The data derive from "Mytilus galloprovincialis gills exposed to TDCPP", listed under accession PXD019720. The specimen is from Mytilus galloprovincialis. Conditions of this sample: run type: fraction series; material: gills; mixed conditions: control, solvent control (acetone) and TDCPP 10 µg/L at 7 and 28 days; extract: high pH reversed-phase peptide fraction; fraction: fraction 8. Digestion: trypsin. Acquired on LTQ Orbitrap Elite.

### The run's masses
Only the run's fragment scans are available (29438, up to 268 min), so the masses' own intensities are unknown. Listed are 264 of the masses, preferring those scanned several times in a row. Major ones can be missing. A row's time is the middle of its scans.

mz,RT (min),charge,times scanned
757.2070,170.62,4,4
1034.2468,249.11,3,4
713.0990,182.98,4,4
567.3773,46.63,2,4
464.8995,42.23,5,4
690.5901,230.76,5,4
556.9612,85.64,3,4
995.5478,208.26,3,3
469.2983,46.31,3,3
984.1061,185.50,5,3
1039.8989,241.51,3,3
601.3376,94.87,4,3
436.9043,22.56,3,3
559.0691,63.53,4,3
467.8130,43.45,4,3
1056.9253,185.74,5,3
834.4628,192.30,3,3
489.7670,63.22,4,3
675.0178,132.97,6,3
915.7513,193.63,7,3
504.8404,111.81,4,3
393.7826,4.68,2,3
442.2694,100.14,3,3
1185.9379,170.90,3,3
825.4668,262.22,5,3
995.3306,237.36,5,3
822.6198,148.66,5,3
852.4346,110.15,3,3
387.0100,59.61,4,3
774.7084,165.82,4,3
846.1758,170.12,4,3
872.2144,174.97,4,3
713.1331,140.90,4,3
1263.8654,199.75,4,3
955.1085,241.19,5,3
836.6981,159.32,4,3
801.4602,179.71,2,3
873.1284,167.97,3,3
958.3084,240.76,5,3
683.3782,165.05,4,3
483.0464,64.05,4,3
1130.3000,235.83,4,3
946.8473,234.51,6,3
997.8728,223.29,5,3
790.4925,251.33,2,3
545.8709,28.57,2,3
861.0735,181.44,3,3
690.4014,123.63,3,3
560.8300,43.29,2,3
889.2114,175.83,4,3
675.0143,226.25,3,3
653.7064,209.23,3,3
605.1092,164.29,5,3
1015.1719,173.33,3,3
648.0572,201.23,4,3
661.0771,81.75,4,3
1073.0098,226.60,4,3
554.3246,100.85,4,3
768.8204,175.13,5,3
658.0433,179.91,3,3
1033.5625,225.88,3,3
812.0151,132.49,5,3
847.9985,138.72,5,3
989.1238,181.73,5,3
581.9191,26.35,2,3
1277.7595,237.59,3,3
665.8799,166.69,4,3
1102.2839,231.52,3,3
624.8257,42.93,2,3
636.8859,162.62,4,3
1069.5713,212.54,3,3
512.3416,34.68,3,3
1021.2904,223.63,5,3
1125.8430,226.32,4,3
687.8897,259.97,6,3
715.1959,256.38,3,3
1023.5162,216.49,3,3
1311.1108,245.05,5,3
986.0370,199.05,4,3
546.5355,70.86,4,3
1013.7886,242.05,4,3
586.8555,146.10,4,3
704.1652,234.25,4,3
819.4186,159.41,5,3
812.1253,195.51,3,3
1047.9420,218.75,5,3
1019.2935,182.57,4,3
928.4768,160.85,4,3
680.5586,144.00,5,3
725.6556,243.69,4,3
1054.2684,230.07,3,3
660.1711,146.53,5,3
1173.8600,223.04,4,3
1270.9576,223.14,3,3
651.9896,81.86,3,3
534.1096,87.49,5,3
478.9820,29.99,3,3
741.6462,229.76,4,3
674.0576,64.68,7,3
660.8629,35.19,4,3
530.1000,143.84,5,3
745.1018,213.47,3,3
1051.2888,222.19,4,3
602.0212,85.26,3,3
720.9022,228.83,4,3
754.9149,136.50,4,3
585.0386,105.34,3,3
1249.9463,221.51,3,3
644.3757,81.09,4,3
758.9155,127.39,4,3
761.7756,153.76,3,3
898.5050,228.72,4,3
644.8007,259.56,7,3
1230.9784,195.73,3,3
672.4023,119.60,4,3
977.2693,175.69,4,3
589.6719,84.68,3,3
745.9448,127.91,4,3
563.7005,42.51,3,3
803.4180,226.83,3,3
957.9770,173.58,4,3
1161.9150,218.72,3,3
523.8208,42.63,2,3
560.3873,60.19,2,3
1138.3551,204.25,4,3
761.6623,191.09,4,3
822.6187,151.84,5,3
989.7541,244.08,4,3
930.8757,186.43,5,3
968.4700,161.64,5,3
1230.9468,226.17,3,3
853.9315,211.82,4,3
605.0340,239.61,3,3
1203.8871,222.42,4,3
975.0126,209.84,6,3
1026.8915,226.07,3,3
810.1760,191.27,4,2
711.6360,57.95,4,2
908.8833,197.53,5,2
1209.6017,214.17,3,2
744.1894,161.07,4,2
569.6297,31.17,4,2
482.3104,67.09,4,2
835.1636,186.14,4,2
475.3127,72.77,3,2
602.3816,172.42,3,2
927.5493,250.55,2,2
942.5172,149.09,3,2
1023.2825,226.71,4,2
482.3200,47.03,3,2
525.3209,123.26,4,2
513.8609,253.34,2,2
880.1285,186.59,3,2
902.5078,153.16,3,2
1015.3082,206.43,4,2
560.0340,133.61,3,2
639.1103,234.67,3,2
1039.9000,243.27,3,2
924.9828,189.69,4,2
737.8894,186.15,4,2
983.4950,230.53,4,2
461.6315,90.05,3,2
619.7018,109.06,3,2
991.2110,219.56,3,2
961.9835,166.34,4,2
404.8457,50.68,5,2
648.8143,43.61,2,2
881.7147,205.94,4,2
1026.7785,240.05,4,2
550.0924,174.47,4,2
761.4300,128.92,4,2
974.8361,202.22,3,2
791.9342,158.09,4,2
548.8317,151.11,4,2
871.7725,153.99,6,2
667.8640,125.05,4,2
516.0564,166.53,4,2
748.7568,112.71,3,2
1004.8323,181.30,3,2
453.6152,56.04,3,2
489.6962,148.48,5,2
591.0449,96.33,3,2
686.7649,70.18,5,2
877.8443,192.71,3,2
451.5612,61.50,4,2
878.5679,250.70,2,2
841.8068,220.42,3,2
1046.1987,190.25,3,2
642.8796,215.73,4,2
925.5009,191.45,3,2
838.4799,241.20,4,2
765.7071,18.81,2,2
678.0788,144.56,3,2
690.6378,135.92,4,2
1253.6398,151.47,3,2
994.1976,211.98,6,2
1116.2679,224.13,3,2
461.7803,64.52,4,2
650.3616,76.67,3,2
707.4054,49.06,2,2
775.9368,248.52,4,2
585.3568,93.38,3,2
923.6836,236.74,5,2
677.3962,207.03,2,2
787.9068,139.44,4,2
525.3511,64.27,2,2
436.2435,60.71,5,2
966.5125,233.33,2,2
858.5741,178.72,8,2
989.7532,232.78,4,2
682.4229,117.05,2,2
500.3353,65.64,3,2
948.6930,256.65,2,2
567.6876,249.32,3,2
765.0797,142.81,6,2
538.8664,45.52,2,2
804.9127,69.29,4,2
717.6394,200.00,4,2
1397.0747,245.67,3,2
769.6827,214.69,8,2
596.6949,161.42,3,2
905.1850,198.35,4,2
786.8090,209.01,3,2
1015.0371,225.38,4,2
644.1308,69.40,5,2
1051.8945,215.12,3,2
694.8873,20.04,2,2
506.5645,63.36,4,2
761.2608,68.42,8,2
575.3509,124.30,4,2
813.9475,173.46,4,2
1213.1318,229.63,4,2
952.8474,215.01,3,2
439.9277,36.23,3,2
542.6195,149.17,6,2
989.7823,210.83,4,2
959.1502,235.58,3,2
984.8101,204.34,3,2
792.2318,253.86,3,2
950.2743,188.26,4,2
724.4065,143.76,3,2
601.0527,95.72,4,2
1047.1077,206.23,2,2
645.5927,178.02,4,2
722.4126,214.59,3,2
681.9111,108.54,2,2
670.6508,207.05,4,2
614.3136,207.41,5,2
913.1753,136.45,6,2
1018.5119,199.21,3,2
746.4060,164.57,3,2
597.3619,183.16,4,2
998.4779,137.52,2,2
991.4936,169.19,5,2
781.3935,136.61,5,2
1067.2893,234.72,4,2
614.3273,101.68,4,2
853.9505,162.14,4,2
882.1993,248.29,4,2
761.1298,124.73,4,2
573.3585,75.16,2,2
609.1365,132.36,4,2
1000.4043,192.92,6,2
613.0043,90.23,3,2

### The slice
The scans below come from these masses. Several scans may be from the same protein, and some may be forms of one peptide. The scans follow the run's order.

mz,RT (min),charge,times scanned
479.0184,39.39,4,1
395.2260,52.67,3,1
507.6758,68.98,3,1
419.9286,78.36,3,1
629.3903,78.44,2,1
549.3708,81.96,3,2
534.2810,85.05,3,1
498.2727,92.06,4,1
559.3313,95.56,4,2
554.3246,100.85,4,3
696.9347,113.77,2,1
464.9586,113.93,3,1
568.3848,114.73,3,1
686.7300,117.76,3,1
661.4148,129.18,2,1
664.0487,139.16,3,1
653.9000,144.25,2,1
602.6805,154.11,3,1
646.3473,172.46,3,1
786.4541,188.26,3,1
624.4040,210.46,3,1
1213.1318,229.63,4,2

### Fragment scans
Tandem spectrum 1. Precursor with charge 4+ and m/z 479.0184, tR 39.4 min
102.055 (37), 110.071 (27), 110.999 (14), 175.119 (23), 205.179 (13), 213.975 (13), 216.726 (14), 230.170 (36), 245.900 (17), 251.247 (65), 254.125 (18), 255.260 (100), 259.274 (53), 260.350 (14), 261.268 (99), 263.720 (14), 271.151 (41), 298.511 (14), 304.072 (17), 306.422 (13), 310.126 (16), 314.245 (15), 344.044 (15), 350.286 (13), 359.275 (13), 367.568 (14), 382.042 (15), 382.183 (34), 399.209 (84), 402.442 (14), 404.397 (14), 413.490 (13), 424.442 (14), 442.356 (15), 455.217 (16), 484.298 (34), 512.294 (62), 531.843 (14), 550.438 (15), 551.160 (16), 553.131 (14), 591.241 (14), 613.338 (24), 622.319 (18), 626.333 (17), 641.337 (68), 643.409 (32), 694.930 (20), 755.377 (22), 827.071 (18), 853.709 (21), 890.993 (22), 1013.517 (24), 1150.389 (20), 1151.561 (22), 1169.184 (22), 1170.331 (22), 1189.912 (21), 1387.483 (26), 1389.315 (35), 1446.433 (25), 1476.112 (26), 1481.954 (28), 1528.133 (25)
Ion assignments: 175.119 -> y1, 271.151 -> b2, 399.209 -> b3, 512.294 -> b4, 641.337 -> b5, 755.377 -> b6, 643.409 -> y3-17, 254.125 -> b2-17, 382.183 -> b3-17, 484.298 -> a4, 613.338 -> a5, 102.055 -> Imm-E, 230.170 -> whole tag
Proposed peptides:
1. NRQLENENAALQK(tmt)R - 0.85
2. anything else - 0.15

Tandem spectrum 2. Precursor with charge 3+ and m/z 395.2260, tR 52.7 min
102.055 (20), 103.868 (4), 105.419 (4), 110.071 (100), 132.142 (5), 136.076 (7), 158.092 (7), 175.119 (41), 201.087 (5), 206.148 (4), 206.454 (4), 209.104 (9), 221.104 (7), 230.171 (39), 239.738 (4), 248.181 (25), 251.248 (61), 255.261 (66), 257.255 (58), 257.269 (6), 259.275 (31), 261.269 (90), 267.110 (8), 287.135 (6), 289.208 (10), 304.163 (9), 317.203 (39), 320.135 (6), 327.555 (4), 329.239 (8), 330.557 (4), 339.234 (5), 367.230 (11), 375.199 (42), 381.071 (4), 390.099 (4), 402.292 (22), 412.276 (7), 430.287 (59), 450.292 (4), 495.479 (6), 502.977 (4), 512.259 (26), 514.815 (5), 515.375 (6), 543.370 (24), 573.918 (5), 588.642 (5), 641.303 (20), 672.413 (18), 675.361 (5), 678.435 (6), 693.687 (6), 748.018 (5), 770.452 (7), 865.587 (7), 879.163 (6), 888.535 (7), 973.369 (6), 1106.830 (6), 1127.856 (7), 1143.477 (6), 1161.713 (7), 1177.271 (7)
Ion assignments: 175.119 -> y1, 304.163 -> y2, 375.199 -> y3, 512.259 -> y4, 641.303 -> y5, 317.203 -> b1, 430.287 -> b2, 543.370 -> b3, 672.413 -> b4, 158.092 -> y1-17, 287.135 -> y2-17, 412.276 -> b2-18, 289.208 -> a1, 402.292 -> a2, 515.375 -> a3, 201.087 -> internal AE, 209.104 -> internal HA, 267.110 -> internal EH, 102.055 -> Imm-E, 110.071 -> Imm-H, 230.171 -> whole tag
Proposed peptides:
1. (tmt)-SLLEHAER - 0.99

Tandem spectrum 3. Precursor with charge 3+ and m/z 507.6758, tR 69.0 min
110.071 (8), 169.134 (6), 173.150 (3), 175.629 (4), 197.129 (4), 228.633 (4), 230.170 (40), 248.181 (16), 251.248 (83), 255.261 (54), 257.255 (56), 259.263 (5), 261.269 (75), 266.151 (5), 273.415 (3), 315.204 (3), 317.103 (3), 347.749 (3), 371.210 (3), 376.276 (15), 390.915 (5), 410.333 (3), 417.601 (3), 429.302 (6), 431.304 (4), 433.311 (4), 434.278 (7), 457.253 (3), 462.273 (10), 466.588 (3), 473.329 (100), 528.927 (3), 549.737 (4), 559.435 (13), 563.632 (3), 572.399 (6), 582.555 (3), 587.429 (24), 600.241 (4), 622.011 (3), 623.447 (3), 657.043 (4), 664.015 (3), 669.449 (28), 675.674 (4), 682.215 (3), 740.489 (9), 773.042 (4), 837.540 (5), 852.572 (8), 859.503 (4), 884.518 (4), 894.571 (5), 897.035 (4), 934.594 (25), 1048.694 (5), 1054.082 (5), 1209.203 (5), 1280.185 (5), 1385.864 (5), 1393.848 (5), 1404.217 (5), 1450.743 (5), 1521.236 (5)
Ion assignments: 376.276 -> y1, 473.329 -> y2, 572.399 -> y3, 669.449 -> y4, 740.489 -> y5, 837.540 -> y6, 934.594 -> y7, 587.429 -> b1, 852.572 -> b4, 1048.694 -> b6, 559.435 -> a1, 266.151 -> internal PPA, 462.273 -> internal PPAPV, 230.170 -> whole tag
Proposed peptides:
1. (tmt)-K(tmt)PPAPVPK(tmt) - 0.99

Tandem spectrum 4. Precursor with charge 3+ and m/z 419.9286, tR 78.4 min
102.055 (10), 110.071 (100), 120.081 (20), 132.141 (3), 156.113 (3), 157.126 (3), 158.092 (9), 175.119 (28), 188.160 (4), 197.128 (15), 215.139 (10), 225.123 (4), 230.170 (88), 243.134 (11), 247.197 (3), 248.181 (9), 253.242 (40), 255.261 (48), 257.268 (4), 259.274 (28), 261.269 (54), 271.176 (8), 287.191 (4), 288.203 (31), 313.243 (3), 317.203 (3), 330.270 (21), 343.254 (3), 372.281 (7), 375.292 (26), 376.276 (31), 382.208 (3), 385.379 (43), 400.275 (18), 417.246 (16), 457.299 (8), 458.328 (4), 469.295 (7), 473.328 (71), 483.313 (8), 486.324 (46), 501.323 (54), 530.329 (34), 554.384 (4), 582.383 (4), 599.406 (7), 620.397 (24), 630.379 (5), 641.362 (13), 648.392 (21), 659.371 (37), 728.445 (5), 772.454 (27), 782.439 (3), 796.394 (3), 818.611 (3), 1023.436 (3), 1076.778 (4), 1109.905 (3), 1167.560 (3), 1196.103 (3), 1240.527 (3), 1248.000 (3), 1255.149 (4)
Ion assignments: 175.119 -> y1, 288.203 -> y2, 417.246 -> y3, 530.329 -> y4, 659.371 -> y5, 772.454 -> y6, 486.324 -> b2, 599.406 -> b3, 728.445 -> b4, 158.092 -> y1-17, 271.176 -> y2-17, 641.362 -> y5-18, 469.295 -> b2-17, 582.383 -> b3-17, 330.270 -> a1, 458.328 -> a2, 102.055 -> Imm-E, 230.170 -> whole tag
Proposed peptides:
1. K(tmt)QLEIEIR - 0.95

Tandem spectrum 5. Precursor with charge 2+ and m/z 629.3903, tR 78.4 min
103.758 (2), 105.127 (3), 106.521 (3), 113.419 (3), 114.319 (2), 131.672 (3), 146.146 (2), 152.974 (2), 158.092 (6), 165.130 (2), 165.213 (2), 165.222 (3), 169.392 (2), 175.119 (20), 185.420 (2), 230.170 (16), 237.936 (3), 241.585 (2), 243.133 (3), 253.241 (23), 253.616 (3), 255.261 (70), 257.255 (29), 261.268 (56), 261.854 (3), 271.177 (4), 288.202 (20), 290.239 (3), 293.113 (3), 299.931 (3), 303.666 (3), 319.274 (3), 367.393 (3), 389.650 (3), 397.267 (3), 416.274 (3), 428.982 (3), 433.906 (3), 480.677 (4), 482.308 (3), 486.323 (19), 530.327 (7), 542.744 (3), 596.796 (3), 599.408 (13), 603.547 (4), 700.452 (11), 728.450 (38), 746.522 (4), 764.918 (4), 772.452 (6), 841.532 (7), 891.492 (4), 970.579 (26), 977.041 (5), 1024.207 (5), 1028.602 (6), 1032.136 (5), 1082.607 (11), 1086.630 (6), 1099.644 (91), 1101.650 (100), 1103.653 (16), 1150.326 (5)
Same neutral mass as scan 4, in a different charge state and at about the same time. Shared peaks include scan 4's b2, b3, b4, y1, y2, y4 and y6.
Ion assignments: 175.119 -> y1, 288.202 -> y2, 530.327 -> y4, 772.452 -> y6, 486.323 -> b2, 599.408 -> b3, 728.450 -> b4, 841.532 -> b5, 970.579 -> b6, 158.092 -> y1-17, 271.177 -> y2-17, 700.452 -> a4, 230.170 -> whole tag
Proposed peptides:
1. K(tmt)QLEIEIR - 0.75
2. anything else - 0.25

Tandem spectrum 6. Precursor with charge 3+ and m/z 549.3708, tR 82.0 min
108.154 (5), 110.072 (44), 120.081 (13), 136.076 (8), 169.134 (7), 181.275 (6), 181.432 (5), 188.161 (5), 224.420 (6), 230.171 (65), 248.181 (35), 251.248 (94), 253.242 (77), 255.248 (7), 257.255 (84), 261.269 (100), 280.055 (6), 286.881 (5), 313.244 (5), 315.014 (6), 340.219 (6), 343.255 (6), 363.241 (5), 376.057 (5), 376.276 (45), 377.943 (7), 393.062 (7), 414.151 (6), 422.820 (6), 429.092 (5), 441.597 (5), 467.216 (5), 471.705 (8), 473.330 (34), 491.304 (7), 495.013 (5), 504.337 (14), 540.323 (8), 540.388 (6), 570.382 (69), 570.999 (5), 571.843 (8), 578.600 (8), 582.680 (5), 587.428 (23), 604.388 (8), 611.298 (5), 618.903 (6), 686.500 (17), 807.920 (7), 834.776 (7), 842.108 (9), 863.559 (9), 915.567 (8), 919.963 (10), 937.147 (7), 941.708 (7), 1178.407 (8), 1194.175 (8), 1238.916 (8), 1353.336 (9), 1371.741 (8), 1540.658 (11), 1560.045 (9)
Ion assignments: 376.276 -> y1, 473.330 -> y2, 570.382 -> y3, 863.559 -> y6, 587.428 -> b1, 686.500 -> b2, 230.171 -> whole tag
Proposed peptides:
1. (tmt)-K(tmt)VPPPVPPK(tmt) - 0.99

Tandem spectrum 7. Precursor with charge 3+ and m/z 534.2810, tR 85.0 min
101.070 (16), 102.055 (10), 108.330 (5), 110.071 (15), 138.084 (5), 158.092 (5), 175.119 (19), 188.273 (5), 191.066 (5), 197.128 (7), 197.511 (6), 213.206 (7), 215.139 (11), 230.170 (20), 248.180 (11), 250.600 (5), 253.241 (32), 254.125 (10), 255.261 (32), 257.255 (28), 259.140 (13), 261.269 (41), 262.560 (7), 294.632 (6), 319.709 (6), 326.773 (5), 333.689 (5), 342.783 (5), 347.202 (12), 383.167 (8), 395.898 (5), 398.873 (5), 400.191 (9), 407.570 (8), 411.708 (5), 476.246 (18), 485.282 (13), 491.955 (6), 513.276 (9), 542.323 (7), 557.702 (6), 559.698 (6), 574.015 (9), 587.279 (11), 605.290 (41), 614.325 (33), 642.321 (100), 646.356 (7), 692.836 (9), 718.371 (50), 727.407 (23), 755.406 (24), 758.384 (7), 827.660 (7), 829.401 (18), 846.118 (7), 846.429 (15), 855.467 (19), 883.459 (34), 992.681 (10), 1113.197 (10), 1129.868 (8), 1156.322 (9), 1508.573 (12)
Ion assignments: 175.119 -> y1, 347.202 -> y3, 476.246 -> y4, 605.290 -> y5, 718.371 -> y6, 846.429 -> y7, 400.191 -> b3, 513.276 -> b4, 642.321 -> b5, 755.406 -> b6, 883.459 -> b7, 158.092 -> y1-17, 259.140 -> y2-17, 587.279 -> y5-18, 294.632 -> y5-17^2, 829.401 -> y7-17, 254.125 -> b2-17, 383.167 -> b3-17, 485.282 -> a4, 614.325 -> a5, 727.407 -> a6, 855.467 -> a7, 101.070 -> Imm-Q, 102.055 -> Imm-E
Proposed peptides:
1. NRELELQLEEATR - 0.99

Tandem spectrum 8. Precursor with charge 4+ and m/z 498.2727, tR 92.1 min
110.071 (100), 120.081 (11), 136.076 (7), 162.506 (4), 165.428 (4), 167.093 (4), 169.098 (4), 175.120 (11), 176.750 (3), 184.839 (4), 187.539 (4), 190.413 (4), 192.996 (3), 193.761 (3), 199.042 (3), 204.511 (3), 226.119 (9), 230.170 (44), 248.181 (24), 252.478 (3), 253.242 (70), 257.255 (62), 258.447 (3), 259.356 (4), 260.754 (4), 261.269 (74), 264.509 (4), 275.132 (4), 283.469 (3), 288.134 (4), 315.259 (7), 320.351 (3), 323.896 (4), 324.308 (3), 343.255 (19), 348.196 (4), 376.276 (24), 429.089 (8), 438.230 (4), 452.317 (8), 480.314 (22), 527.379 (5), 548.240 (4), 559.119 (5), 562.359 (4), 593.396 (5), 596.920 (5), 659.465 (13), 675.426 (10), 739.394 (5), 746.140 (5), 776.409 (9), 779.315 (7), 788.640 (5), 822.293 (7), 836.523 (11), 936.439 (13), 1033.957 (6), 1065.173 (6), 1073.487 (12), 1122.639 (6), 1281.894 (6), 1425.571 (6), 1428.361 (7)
Ion assignments: 175.120 -> y1, 776.409 -> y6, 936.439 -> y7, 343.255 -> b1, 480.314 -> b2, 593.396 -> b3, 315.259 -> a1, 452.317 -> a2, 226.119 -> internal PAG, 110.071 -> Imm-H, 230.170 -> whole tag
Proposed peptides:
1. (tmt)-LHLPAGVHC(cam)TQC(cam)VLR - 0.99

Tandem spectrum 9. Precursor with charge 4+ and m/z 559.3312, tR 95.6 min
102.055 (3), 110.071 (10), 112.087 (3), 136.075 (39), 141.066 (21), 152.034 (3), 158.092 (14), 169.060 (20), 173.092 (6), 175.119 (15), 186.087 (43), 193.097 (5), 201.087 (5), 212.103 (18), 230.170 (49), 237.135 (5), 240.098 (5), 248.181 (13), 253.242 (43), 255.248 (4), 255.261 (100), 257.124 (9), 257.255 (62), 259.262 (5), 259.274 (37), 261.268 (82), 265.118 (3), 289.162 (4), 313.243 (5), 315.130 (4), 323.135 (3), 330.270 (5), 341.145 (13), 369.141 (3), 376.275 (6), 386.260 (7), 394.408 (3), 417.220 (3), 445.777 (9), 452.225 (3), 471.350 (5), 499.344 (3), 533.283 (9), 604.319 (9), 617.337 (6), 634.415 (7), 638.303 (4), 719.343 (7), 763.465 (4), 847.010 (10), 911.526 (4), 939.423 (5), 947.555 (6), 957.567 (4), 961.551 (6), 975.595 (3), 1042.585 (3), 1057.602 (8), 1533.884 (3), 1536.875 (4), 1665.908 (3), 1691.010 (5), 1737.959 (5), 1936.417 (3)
Ion assignments: 175.119 -> y1, 289.162 -> y2, 417.220 -> y3, 617.337 -> y5, 186.087 -> b2, 257.124 -> b3, 957.567 -> y6-17, 169.060 -> b2-17, 240.098 -> b3-17, 369.141 -> b4-17, 158.092 -> a2, 102.055 -> Imm-E, 112.087 -> Imm-R-17, 136.075 -> Imm-Y, 230.170 -> whole tag
Proposed peptides:
1. ANAEYLK(tmt)QIK(tmt)SLQNR - 0.90

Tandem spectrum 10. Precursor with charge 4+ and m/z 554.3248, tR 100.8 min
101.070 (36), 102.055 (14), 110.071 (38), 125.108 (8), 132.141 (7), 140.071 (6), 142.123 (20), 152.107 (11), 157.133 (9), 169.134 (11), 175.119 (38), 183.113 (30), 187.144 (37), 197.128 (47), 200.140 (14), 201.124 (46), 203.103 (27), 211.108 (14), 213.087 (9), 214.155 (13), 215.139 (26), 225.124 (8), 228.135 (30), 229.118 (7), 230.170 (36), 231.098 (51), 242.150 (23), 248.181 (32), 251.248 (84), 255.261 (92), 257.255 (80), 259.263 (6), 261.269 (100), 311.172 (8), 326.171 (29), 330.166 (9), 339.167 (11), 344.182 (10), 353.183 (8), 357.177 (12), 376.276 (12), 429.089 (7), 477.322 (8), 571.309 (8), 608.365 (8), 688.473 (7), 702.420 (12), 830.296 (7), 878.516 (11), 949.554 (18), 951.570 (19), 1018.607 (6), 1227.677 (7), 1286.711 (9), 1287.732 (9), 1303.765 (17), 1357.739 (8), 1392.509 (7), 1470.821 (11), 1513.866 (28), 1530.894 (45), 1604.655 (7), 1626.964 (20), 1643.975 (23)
Ion assignments: 175.119 -> y1, 688.473 -> y3, 1303.765 -> y9, 1530.894 -> y11, 1643.975 -> y12, 215.139 -> b2, 344.182 -> b3, 571.309 -> b5, 1513.866 -> y11-17, 1626.964 -> y12-17, 197.128 -> b2-18, 326.171 -> b3-18, 187.144 -> a2, 330.166 -> internal TEV, 339.167 -> internal EVQ-18, 357.177 -> internal EVQ, 101.070 -> Imm-Q, 102.055 -> Imm-E, 230.170 -> whole tag
Proposed peptides:
1. LTEVQLQVTALTNDK(tmt)RR - 0.99

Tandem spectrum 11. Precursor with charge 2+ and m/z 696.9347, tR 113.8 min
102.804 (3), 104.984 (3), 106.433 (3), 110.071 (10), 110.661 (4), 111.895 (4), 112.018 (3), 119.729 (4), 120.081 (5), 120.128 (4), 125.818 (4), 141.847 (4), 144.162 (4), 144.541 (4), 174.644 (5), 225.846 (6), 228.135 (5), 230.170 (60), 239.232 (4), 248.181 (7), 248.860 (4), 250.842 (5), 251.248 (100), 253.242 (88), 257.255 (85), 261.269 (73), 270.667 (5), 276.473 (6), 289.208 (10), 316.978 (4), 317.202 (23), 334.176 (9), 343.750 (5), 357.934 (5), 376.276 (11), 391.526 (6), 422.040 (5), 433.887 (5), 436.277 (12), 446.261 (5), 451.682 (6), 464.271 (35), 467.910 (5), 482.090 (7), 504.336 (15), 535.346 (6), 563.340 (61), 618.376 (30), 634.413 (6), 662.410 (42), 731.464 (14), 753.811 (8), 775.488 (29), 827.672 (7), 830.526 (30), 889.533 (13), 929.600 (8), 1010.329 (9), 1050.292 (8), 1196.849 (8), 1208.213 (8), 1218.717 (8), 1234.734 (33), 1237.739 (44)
Ion assignments: 376.276 -> y1, 504.336 -> y2, 618.376 -> y3, 731.464 -> y4, 830.526 -> y5, 929.600 -> y6, 317.202 -> b1, 464.271 -> b2, 563.340 -> b3, 662.410 -> b4, 775.488 -> b5, 889.533 -> b6, 446.261 -> b2-18, 289.208 -> a1, 436.277 -> a2, 535.346 -> a3, 634.413 -> a4, 120.081 -> Imm-F, 230.170 -> whole tag
Proposed peptides:
1. (tmt)-SFVVINQK(tmt) - 0.99

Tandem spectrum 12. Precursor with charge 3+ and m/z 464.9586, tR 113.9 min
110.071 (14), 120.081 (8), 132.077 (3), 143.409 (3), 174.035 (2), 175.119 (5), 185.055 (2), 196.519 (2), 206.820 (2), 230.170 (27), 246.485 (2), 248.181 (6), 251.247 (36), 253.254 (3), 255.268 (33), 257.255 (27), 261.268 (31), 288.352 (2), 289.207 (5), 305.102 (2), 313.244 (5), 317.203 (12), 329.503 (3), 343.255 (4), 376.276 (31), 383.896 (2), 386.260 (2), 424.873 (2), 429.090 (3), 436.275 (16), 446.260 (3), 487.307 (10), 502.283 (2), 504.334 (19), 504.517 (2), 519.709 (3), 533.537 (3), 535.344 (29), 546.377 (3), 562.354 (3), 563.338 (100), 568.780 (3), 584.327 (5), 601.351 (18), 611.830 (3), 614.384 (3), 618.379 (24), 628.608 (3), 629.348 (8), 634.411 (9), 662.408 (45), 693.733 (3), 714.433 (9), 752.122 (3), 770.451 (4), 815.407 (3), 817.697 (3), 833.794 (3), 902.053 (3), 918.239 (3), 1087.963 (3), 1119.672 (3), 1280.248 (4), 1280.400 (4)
Same neutral mass as scan 11, in a different charge state and at about the same time. Shared peaks include scan 11's b1, b3, b4, y1, y2 and y3.
Ion assignments: 376.276 -> y1, 504.334 -> y2, 618.379 -> y3, 317.203 -> b1, 563.338 -> b3, 662.408 -> b4, 487.307 -> y2-17, 601.351 -> y3-17, 714.433 -> y4-17, 446.260 -> b2-18, 289.207 -> a1, 436.275 -> a2, 535.344 -> a3, 634.411 -> a4, 120.081 -> Imm-F, 230.170 -> whole tag
Proposed peptides:
1. (tmt)-SFVVINQK(tmt) - 0.99

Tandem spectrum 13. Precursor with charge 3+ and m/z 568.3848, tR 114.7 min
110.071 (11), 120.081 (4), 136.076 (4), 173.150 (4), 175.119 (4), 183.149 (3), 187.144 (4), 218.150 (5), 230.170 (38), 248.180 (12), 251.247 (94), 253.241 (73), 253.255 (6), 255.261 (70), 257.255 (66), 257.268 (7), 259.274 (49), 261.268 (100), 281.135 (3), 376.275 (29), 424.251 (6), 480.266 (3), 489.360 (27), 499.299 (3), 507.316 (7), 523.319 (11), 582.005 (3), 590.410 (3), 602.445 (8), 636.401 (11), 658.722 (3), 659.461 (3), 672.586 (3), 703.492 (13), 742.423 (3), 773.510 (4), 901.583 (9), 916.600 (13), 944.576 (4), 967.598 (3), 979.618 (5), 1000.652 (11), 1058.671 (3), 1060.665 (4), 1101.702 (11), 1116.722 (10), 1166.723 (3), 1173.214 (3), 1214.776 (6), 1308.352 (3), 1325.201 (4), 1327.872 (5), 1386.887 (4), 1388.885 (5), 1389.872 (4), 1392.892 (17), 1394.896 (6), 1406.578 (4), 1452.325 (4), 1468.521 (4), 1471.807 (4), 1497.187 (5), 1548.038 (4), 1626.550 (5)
Ion assignments: 376.275 -> y1, 489.360 -> y2, 602.445 -> y3, 703.492 -> y4, 916.600 -> y7, 1116.722 -> y9, 901.583 -> b5, 1000.652 -> b6, 1101.702 -> b7, 1214.776 -> b8, 1327.872 -> b9, 230.170 -> whole tag
Proposed peptides:
1. (tmt)-K(tmt)SLGGVTLLK(tmt) - 0.50
2. (tmt)-K(tmt)SLGGVTILK(tmt) - 0.50

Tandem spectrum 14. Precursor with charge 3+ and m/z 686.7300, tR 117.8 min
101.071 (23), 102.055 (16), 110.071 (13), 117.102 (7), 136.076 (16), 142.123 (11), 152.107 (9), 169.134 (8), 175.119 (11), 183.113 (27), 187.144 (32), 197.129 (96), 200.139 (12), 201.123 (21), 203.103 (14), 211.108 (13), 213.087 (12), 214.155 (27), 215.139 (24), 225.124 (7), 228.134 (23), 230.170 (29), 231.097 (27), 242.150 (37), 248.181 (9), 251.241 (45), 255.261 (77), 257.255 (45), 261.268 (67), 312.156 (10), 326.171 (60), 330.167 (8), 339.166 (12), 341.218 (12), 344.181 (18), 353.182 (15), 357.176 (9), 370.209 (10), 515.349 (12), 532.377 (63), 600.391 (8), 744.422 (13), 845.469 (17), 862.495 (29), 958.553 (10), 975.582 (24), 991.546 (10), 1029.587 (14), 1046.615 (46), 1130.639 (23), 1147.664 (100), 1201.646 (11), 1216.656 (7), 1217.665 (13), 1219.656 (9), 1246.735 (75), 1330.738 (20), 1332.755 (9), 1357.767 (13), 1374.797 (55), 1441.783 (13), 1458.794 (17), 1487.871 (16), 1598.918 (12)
Against scan 10, the neutral mass is about 156.10 Da lighter. Shared peaks include that scan's b2, b3 and y1. Moved by the same mass: scan 10's y3 to 532.377 (y2 here), y9 to 1147.664 (y8 here), y11 to 1374.797 (y10 here), y12 to 1487.871 (y11 here).
Ion assignments: 175.119 -> y1, 532.377 -> y2, 862.495 -> y5, 975.582 -> y6, 1046.615 -> y7, 1147.664 -> y8, 1246.735 -> y9, 1374.797 -> y10, 1487.871 -> y11, 215.139 -> b2, 344.181 -> b3, 515.349 -> y2-17, 744.422 -> y4-17, 845.469 -> y5-17, 958.553 -> y6-17, 1029.587 -> y7-17, 1130.639 -> y8-17, 1357.767 -> y10-17, 1598.918 -> y12-17, 197.129 -> b2-18, 326.171 -> b3-18, 187.144 -> a2, 183.113 -> internal VT-18, 200.139 -> internal VQ-28, 201.123 -> internal VT, 203.103 -> internal TE-28, 213.087 -> internal TE-18, 214.155 -> internal QL-28, 228.134 -> internal VQ, 231.097 -> internal TE, 242.150 -> internal QL, 312.156 -> internal TEV-18, 330.167 -> internal TEV, 339.166 -> internal EVQ-18, 341.218 -> internal VQL, 357.176 -> internal EVQ, 370.209 -> internal QLQ, 101.071 -> Imm-Q, 102.055 -> Imm-E, 230.170 -> whole tag
Proposed peptides:
1. LTEVQLQVTALTNDK(tmt)R - 0.99

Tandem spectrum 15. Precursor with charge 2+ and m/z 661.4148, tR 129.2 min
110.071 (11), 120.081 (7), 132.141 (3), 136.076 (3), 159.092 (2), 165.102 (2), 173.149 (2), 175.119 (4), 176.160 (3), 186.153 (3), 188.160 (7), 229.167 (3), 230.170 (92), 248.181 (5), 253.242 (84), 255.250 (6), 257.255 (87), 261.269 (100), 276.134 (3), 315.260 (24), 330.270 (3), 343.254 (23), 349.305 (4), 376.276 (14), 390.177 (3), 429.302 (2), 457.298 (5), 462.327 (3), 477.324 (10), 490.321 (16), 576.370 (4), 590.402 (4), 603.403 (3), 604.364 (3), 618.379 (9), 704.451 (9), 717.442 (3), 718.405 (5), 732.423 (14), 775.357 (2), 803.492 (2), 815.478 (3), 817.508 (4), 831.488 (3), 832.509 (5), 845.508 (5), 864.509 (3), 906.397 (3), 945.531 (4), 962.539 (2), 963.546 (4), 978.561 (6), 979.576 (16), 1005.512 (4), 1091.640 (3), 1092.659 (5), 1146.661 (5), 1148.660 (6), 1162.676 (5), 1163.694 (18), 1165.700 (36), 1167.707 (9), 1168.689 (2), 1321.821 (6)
Ion assignments: 376.276 -> y1, 477.324 -> y2, 590.402 -> y3, 704.451 -> y4, 832.509 -> y5, 979.576 -> y6, 343.254 -> b1, 490.321 -> b2, 618.379 -> b3, 732.423 -> b4, 845.508 -> b5, 815.478 -> y5-17, 315.260 -> a1, 462.327 -> a2, 817.508 -> a5, 1321.821 -> parent, 390.177 -> internal FQN, 120.081 -> Imm-F, 230.170 -> whole tag
Proposed peptides:
1. (tmt)-IFQNLTK(tmt) - 0.99

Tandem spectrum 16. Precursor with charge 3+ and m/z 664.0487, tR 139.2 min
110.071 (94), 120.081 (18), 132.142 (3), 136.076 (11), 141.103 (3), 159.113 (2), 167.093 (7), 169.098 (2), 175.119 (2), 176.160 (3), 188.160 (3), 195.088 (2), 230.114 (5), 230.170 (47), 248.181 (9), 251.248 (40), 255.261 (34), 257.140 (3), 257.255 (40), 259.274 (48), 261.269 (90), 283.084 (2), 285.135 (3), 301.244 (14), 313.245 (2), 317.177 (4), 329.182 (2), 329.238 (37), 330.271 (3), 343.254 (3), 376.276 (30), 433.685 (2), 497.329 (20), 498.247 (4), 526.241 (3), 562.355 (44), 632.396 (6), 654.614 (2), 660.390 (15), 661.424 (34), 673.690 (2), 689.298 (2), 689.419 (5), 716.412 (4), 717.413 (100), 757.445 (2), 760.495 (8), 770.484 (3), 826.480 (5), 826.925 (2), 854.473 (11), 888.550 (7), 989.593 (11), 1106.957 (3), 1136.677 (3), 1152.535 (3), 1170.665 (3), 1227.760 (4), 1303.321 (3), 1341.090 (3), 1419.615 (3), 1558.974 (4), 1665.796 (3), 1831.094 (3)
Ion assignments: 376.276 -> y1, 562.355 -> y2, 661.424 -> y3, 760.495 -> y4, 888.550 -> y5, 989.593 -> y6, 1136.677 -> y7, 329.238 -> b1, 497.329 -> b3, 660.390 -> b4, 717.413 -> b5, 854.473 -> b6, 301.244 -> a1, 632.396 -> a4, 689.419 -> a5, 826.480 -> a6, 141.103 -> internal PA-28, 167.093 -> internal GH-28, 169.098 -> internal PA, 195.088 -> internal GH, 230.114 -> internal TQ, 257.140 -> internal HF-28, 285.135 -> internal HF, 329.182 -> internal TQV, 526.241 -> internal PAYGH, 110.071 -> Imm-H, 120.081 -> Imm-F, 136.076 -> Imm-Y, 230.170 -> whole tag
Proposed peptides:
1. (tmt)-VPAYGHFTQVVWK(tmt) - 0.99

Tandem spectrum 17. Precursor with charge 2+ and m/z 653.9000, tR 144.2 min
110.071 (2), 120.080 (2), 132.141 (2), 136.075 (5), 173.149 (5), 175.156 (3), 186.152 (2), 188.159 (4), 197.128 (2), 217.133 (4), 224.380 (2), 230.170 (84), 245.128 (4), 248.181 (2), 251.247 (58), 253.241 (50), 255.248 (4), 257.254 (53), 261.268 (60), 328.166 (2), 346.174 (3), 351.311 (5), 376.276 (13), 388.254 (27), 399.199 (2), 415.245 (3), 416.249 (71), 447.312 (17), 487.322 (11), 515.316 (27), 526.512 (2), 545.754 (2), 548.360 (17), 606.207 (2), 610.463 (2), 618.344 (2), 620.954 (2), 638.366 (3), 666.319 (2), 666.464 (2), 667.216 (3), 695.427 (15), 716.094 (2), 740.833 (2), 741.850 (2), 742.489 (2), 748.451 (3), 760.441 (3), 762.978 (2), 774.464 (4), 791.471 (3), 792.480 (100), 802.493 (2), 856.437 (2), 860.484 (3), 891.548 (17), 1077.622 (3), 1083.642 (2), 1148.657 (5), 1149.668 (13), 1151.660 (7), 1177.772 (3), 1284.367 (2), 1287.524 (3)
Ion assignments: 376.276 -> y1, 447.312 -> y2, 548.360 -> y3, 695.427 -> y4, 792.480 -> y5, 891.548 -> y6, 416.249 -> b1, 515.316 -> b2, 860.484 -> b5, 774.464 -> y5-18, 388.254 -> a1, 487.322 -> a2, 197.128 -> internal VP, 217.133 -> internal PF-28, 245.128 -> internal PF, 328.166 -> internal PFT-18, 346.174 -> internal PFT, 120.080 -> Imm-F, 230.170 -> whole tag
Proposed peptides:
1. (tmt)-WVPFTAK(tmt) - 0.99

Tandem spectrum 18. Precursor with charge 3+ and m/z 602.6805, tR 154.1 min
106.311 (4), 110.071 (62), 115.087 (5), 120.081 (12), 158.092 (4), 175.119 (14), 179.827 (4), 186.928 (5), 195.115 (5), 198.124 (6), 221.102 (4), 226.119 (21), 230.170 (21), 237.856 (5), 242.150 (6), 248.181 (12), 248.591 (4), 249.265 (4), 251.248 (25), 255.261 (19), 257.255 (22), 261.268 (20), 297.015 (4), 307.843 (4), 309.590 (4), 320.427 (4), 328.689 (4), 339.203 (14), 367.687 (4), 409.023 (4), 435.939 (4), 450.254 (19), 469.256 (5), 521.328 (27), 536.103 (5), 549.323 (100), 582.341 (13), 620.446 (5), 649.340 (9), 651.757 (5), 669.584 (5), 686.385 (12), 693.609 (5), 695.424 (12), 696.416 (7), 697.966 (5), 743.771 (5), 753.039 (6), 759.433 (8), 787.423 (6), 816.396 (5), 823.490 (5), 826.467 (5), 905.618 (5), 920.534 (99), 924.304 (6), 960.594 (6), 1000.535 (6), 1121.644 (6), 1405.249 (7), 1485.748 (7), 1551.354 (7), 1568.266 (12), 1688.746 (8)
Ion assignments: 175.119 -> y1, 469.256 -> y3, 582.341 -> y4, 695.424 -> y5, 823.490 -> y6, 920.534 -> y7, 450.254 -> b2, 549.323 -> b3, 686.385 -> b4, 787.423 -> b5, 158.092 -> y1-17, 521.328 -> a3, 759.433 -> a5, 198.124 -> internal PQ-28, 226.119 -> internal PQ, 242.150 -> internal QL, 339.203 -> internal PQL, 110.071 -> Imm-H, 120.081 -> Imm-F, 230.170 -> whole tag
Proposed peptides:
1. (tmt)-YGVHTVPQLIFFR - 0.99

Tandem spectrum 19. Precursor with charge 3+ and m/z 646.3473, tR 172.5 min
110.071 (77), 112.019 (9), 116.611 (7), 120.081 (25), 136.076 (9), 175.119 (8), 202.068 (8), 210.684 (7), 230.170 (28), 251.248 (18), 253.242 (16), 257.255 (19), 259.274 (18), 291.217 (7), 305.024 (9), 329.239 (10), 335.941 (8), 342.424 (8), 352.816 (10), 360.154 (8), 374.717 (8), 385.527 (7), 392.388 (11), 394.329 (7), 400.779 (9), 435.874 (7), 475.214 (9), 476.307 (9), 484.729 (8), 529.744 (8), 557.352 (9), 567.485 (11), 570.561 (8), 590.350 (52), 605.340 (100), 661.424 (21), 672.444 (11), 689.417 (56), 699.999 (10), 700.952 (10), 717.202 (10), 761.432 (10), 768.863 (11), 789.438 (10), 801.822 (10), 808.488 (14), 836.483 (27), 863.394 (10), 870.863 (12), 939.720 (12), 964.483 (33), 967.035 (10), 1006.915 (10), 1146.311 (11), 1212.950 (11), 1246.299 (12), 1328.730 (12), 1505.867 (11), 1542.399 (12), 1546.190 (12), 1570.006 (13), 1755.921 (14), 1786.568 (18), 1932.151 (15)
Ion assignments: 175.119 -> y1, 605.340 -> y5, 964.483 -> y8, 329.239 -> b1, 476.307 -> b2, 590.350 -> b3, 689.417 -> b4, 836.483 -> b5, 661.424 -> a4, 808.488 -> a5, 360.154 -> internal PFD, 110.071 -> Imm-H, 120.081 -> Imm-F, 136.076 -> Imm-Y, 230.170 -> whole tag
Proposed peptides:
1. (tmt)-VFNVFHPFDPVAYR - 0.99

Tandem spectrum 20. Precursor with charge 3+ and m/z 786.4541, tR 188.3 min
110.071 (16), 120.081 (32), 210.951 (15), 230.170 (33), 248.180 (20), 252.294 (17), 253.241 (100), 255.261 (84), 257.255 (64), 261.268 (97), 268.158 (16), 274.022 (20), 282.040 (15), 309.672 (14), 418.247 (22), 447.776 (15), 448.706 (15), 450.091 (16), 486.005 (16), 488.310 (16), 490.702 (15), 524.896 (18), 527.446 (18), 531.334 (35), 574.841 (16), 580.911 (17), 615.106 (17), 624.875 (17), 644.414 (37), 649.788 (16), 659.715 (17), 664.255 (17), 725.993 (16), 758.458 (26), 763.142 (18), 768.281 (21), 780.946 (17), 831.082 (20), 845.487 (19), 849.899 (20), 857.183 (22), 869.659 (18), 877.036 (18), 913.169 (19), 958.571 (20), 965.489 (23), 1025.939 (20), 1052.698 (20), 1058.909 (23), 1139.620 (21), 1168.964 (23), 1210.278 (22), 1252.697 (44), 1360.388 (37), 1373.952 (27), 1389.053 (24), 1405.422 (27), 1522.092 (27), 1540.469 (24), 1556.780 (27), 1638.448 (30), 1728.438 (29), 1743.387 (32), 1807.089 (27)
Ion assignments: 1139.620 -> y7, 1252.697 -> y8, 418.247 -> b2, 531.334 -> b3, 644.414 -> b4, 758.458 -> b5, 845.487 -> b6, 958.571 -> b7, 120.081 -> Imm-F, 230.170 -> whole tag
Proposed peptides:
1. (tmt)-STLINSLFLTDLYK(tmt)DR - 0.99

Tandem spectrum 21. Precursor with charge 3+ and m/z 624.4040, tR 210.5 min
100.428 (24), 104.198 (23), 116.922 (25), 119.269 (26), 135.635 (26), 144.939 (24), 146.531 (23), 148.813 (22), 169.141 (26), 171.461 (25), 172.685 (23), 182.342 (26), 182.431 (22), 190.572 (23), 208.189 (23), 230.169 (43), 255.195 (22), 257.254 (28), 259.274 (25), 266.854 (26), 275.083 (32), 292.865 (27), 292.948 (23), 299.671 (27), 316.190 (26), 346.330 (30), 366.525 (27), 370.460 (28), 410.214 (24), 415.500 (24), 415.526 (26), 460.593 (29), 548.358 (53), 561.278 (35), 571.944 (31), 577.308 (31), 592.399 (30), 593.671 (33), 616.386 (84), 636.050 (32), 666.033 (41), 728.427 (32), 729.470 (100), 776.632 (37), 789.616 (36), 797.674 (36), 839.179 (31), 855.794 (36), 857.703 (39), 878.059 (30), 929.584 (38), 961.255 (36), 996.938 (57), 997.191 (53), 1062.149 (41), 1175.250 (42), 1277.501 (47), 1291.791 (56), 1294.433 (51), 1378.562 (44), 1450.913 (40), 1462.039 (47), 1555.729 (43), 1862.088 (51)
Ion assignments: 548.358 -> y3, 616.386 -> b4, 729.470 -> b5, 929.584 -> b7, 230.169 -> whole tag
Proposed peptides:
1. (tmt)-TLATLISAIPLTAK(tmt) - 0.90

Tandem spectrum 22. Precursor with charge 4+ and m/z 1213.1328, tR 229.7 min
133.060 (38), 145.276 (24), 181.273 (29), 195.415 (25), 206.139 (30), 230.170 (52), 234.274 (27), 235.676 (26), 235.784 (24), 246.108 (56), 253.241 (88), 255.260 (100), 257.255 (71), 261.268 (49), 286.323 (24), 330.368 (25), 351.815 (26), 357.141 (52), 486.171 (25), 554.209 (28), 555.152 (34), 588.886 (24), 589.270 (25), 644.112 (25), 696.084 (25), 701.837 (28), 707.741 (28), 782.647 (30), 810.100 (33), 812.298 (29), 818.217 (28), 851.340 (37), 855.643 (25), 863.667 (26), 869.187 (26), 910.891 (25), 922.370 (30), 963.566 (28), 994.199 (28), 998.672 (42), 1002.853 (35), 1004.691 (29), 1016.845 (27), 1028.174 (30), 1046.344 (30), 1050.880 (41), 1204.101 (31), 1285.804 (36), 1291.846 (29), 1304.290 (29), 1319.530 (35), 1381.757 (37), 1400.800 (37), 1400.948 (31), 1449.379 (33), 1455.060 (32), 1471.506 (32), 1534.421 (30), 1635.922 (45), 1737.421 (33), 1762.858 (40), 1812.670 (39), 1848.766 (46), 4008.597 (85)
Ion assignments: none made
Proposed peptides: no confident match

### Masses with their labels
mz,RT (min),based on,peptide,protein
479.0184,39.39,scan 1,NRQLENENAALQK(tmt)R,Paramyosin (O96064)
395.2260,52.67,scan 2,(tmt)-SLLEHAER,Paramyosin (O96064)
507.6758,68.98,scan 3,(tmt)-K(tmt)PPAPVPK(tmt),Nucleolysin TIA-1/TIAR (A0A8B6E3L4)
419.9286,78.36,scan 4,K(tmt)QLEIEIR,Paramyosin (O96064)
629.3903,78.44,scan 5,K(tmt)QLEIEIR (uncertain),"Paramyosin (O96064), if the peptide is right"
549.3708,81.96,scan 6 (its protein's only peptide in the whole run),(tmt)-K(tmt)VPPPVPPK(tmt),Erythrocyte membrane protein band 4.1 (A0A8B6FT17) (rests on one peptide)
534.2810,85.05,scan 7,NRELELQLEEATR,Paramyosin (O96064)
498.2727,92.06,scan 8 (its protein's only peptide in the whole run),(tmt)-LHLPAGVHC(cam)TQC(cam)VLR,Chitin-binding type-4 domain-containing protein (A0A8B6HPZ3) (rests on one peptide)
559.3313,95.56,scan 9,ANAEYLK(tmt)QIK(tmt)SLQNR,Paramyosin (O96064)
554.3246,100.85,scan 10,LTEVQLQVTALTNDK(tmt)RR,Paramyosin (O96064)
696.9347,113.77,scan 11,(tmt)-SFVVINQK(tmt),T-complex protein 1 subunit zeta (A0A8B6F9J1)
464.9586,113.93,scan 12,(tmt)-SFVVINQK(tmt),T-complex protein 1 subunit zeta (A0A8B6F9J1)
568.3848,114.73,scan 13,(tmt)-K(tmt)SLGGVTLLK(tmt) (I or L uncertain),Lysine-specific demethylase 8 (A0A8B6EKY0)
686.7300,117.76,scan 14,LTEVQLQVTALTNDK(tmt)R,Paramyosin (O96064)
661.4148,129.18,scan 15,(tmt)-IFQNLTK(tmt),Thioredoxin-like protein 1 (A0A8B6BNP8)
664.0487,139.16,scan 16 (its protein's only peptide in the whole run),(tmt)-VPAYGHFTQVVWK(tmt),SCP domain-containing protein (A0A8B6EJQ6) (rests on one peptide)
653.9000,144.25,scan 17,(tmt)-WVPFTAK(tmt),Dolichyl-diphosphooligosaccharide--protein glycosyltransferase 48 kDa subunit (A0A8B6EYM9)
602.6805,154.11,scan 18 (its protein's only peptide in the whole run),(tmt)-YGVHTVPQLIFFR,Thioredoxin domain-containing protein (A0A8B6D231) (rests on one peptide)
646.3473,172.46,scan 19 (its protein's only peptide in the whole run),(tmt)-VFNVFHPFDPVAYR,DDHD domain-containing protein (A0A8B6D6E9) (rests on one peptide)
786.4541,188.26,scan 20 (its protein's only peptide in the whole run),(tmt)-STLINSLFLTDLYK(tmt)DR,Septin (A0A8B6ET38) (rests on one peptide)
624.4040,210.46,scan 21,(tmt)-TLATLISAIPLTAK(tmt),Ribose-phosphate pyrophosphokinase (A0A8B6F652)
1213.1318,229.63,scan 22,unknown,-

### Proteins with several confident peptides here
- Scans 1, 2, 4, 7, 9, 10 and 14: 7 peptides of Paramyosin (O96064). These scans cover residues 371-384, 561-588, 616-623, 639-655 and 710-717 of its 864 residues. Scan 5 may belong here too.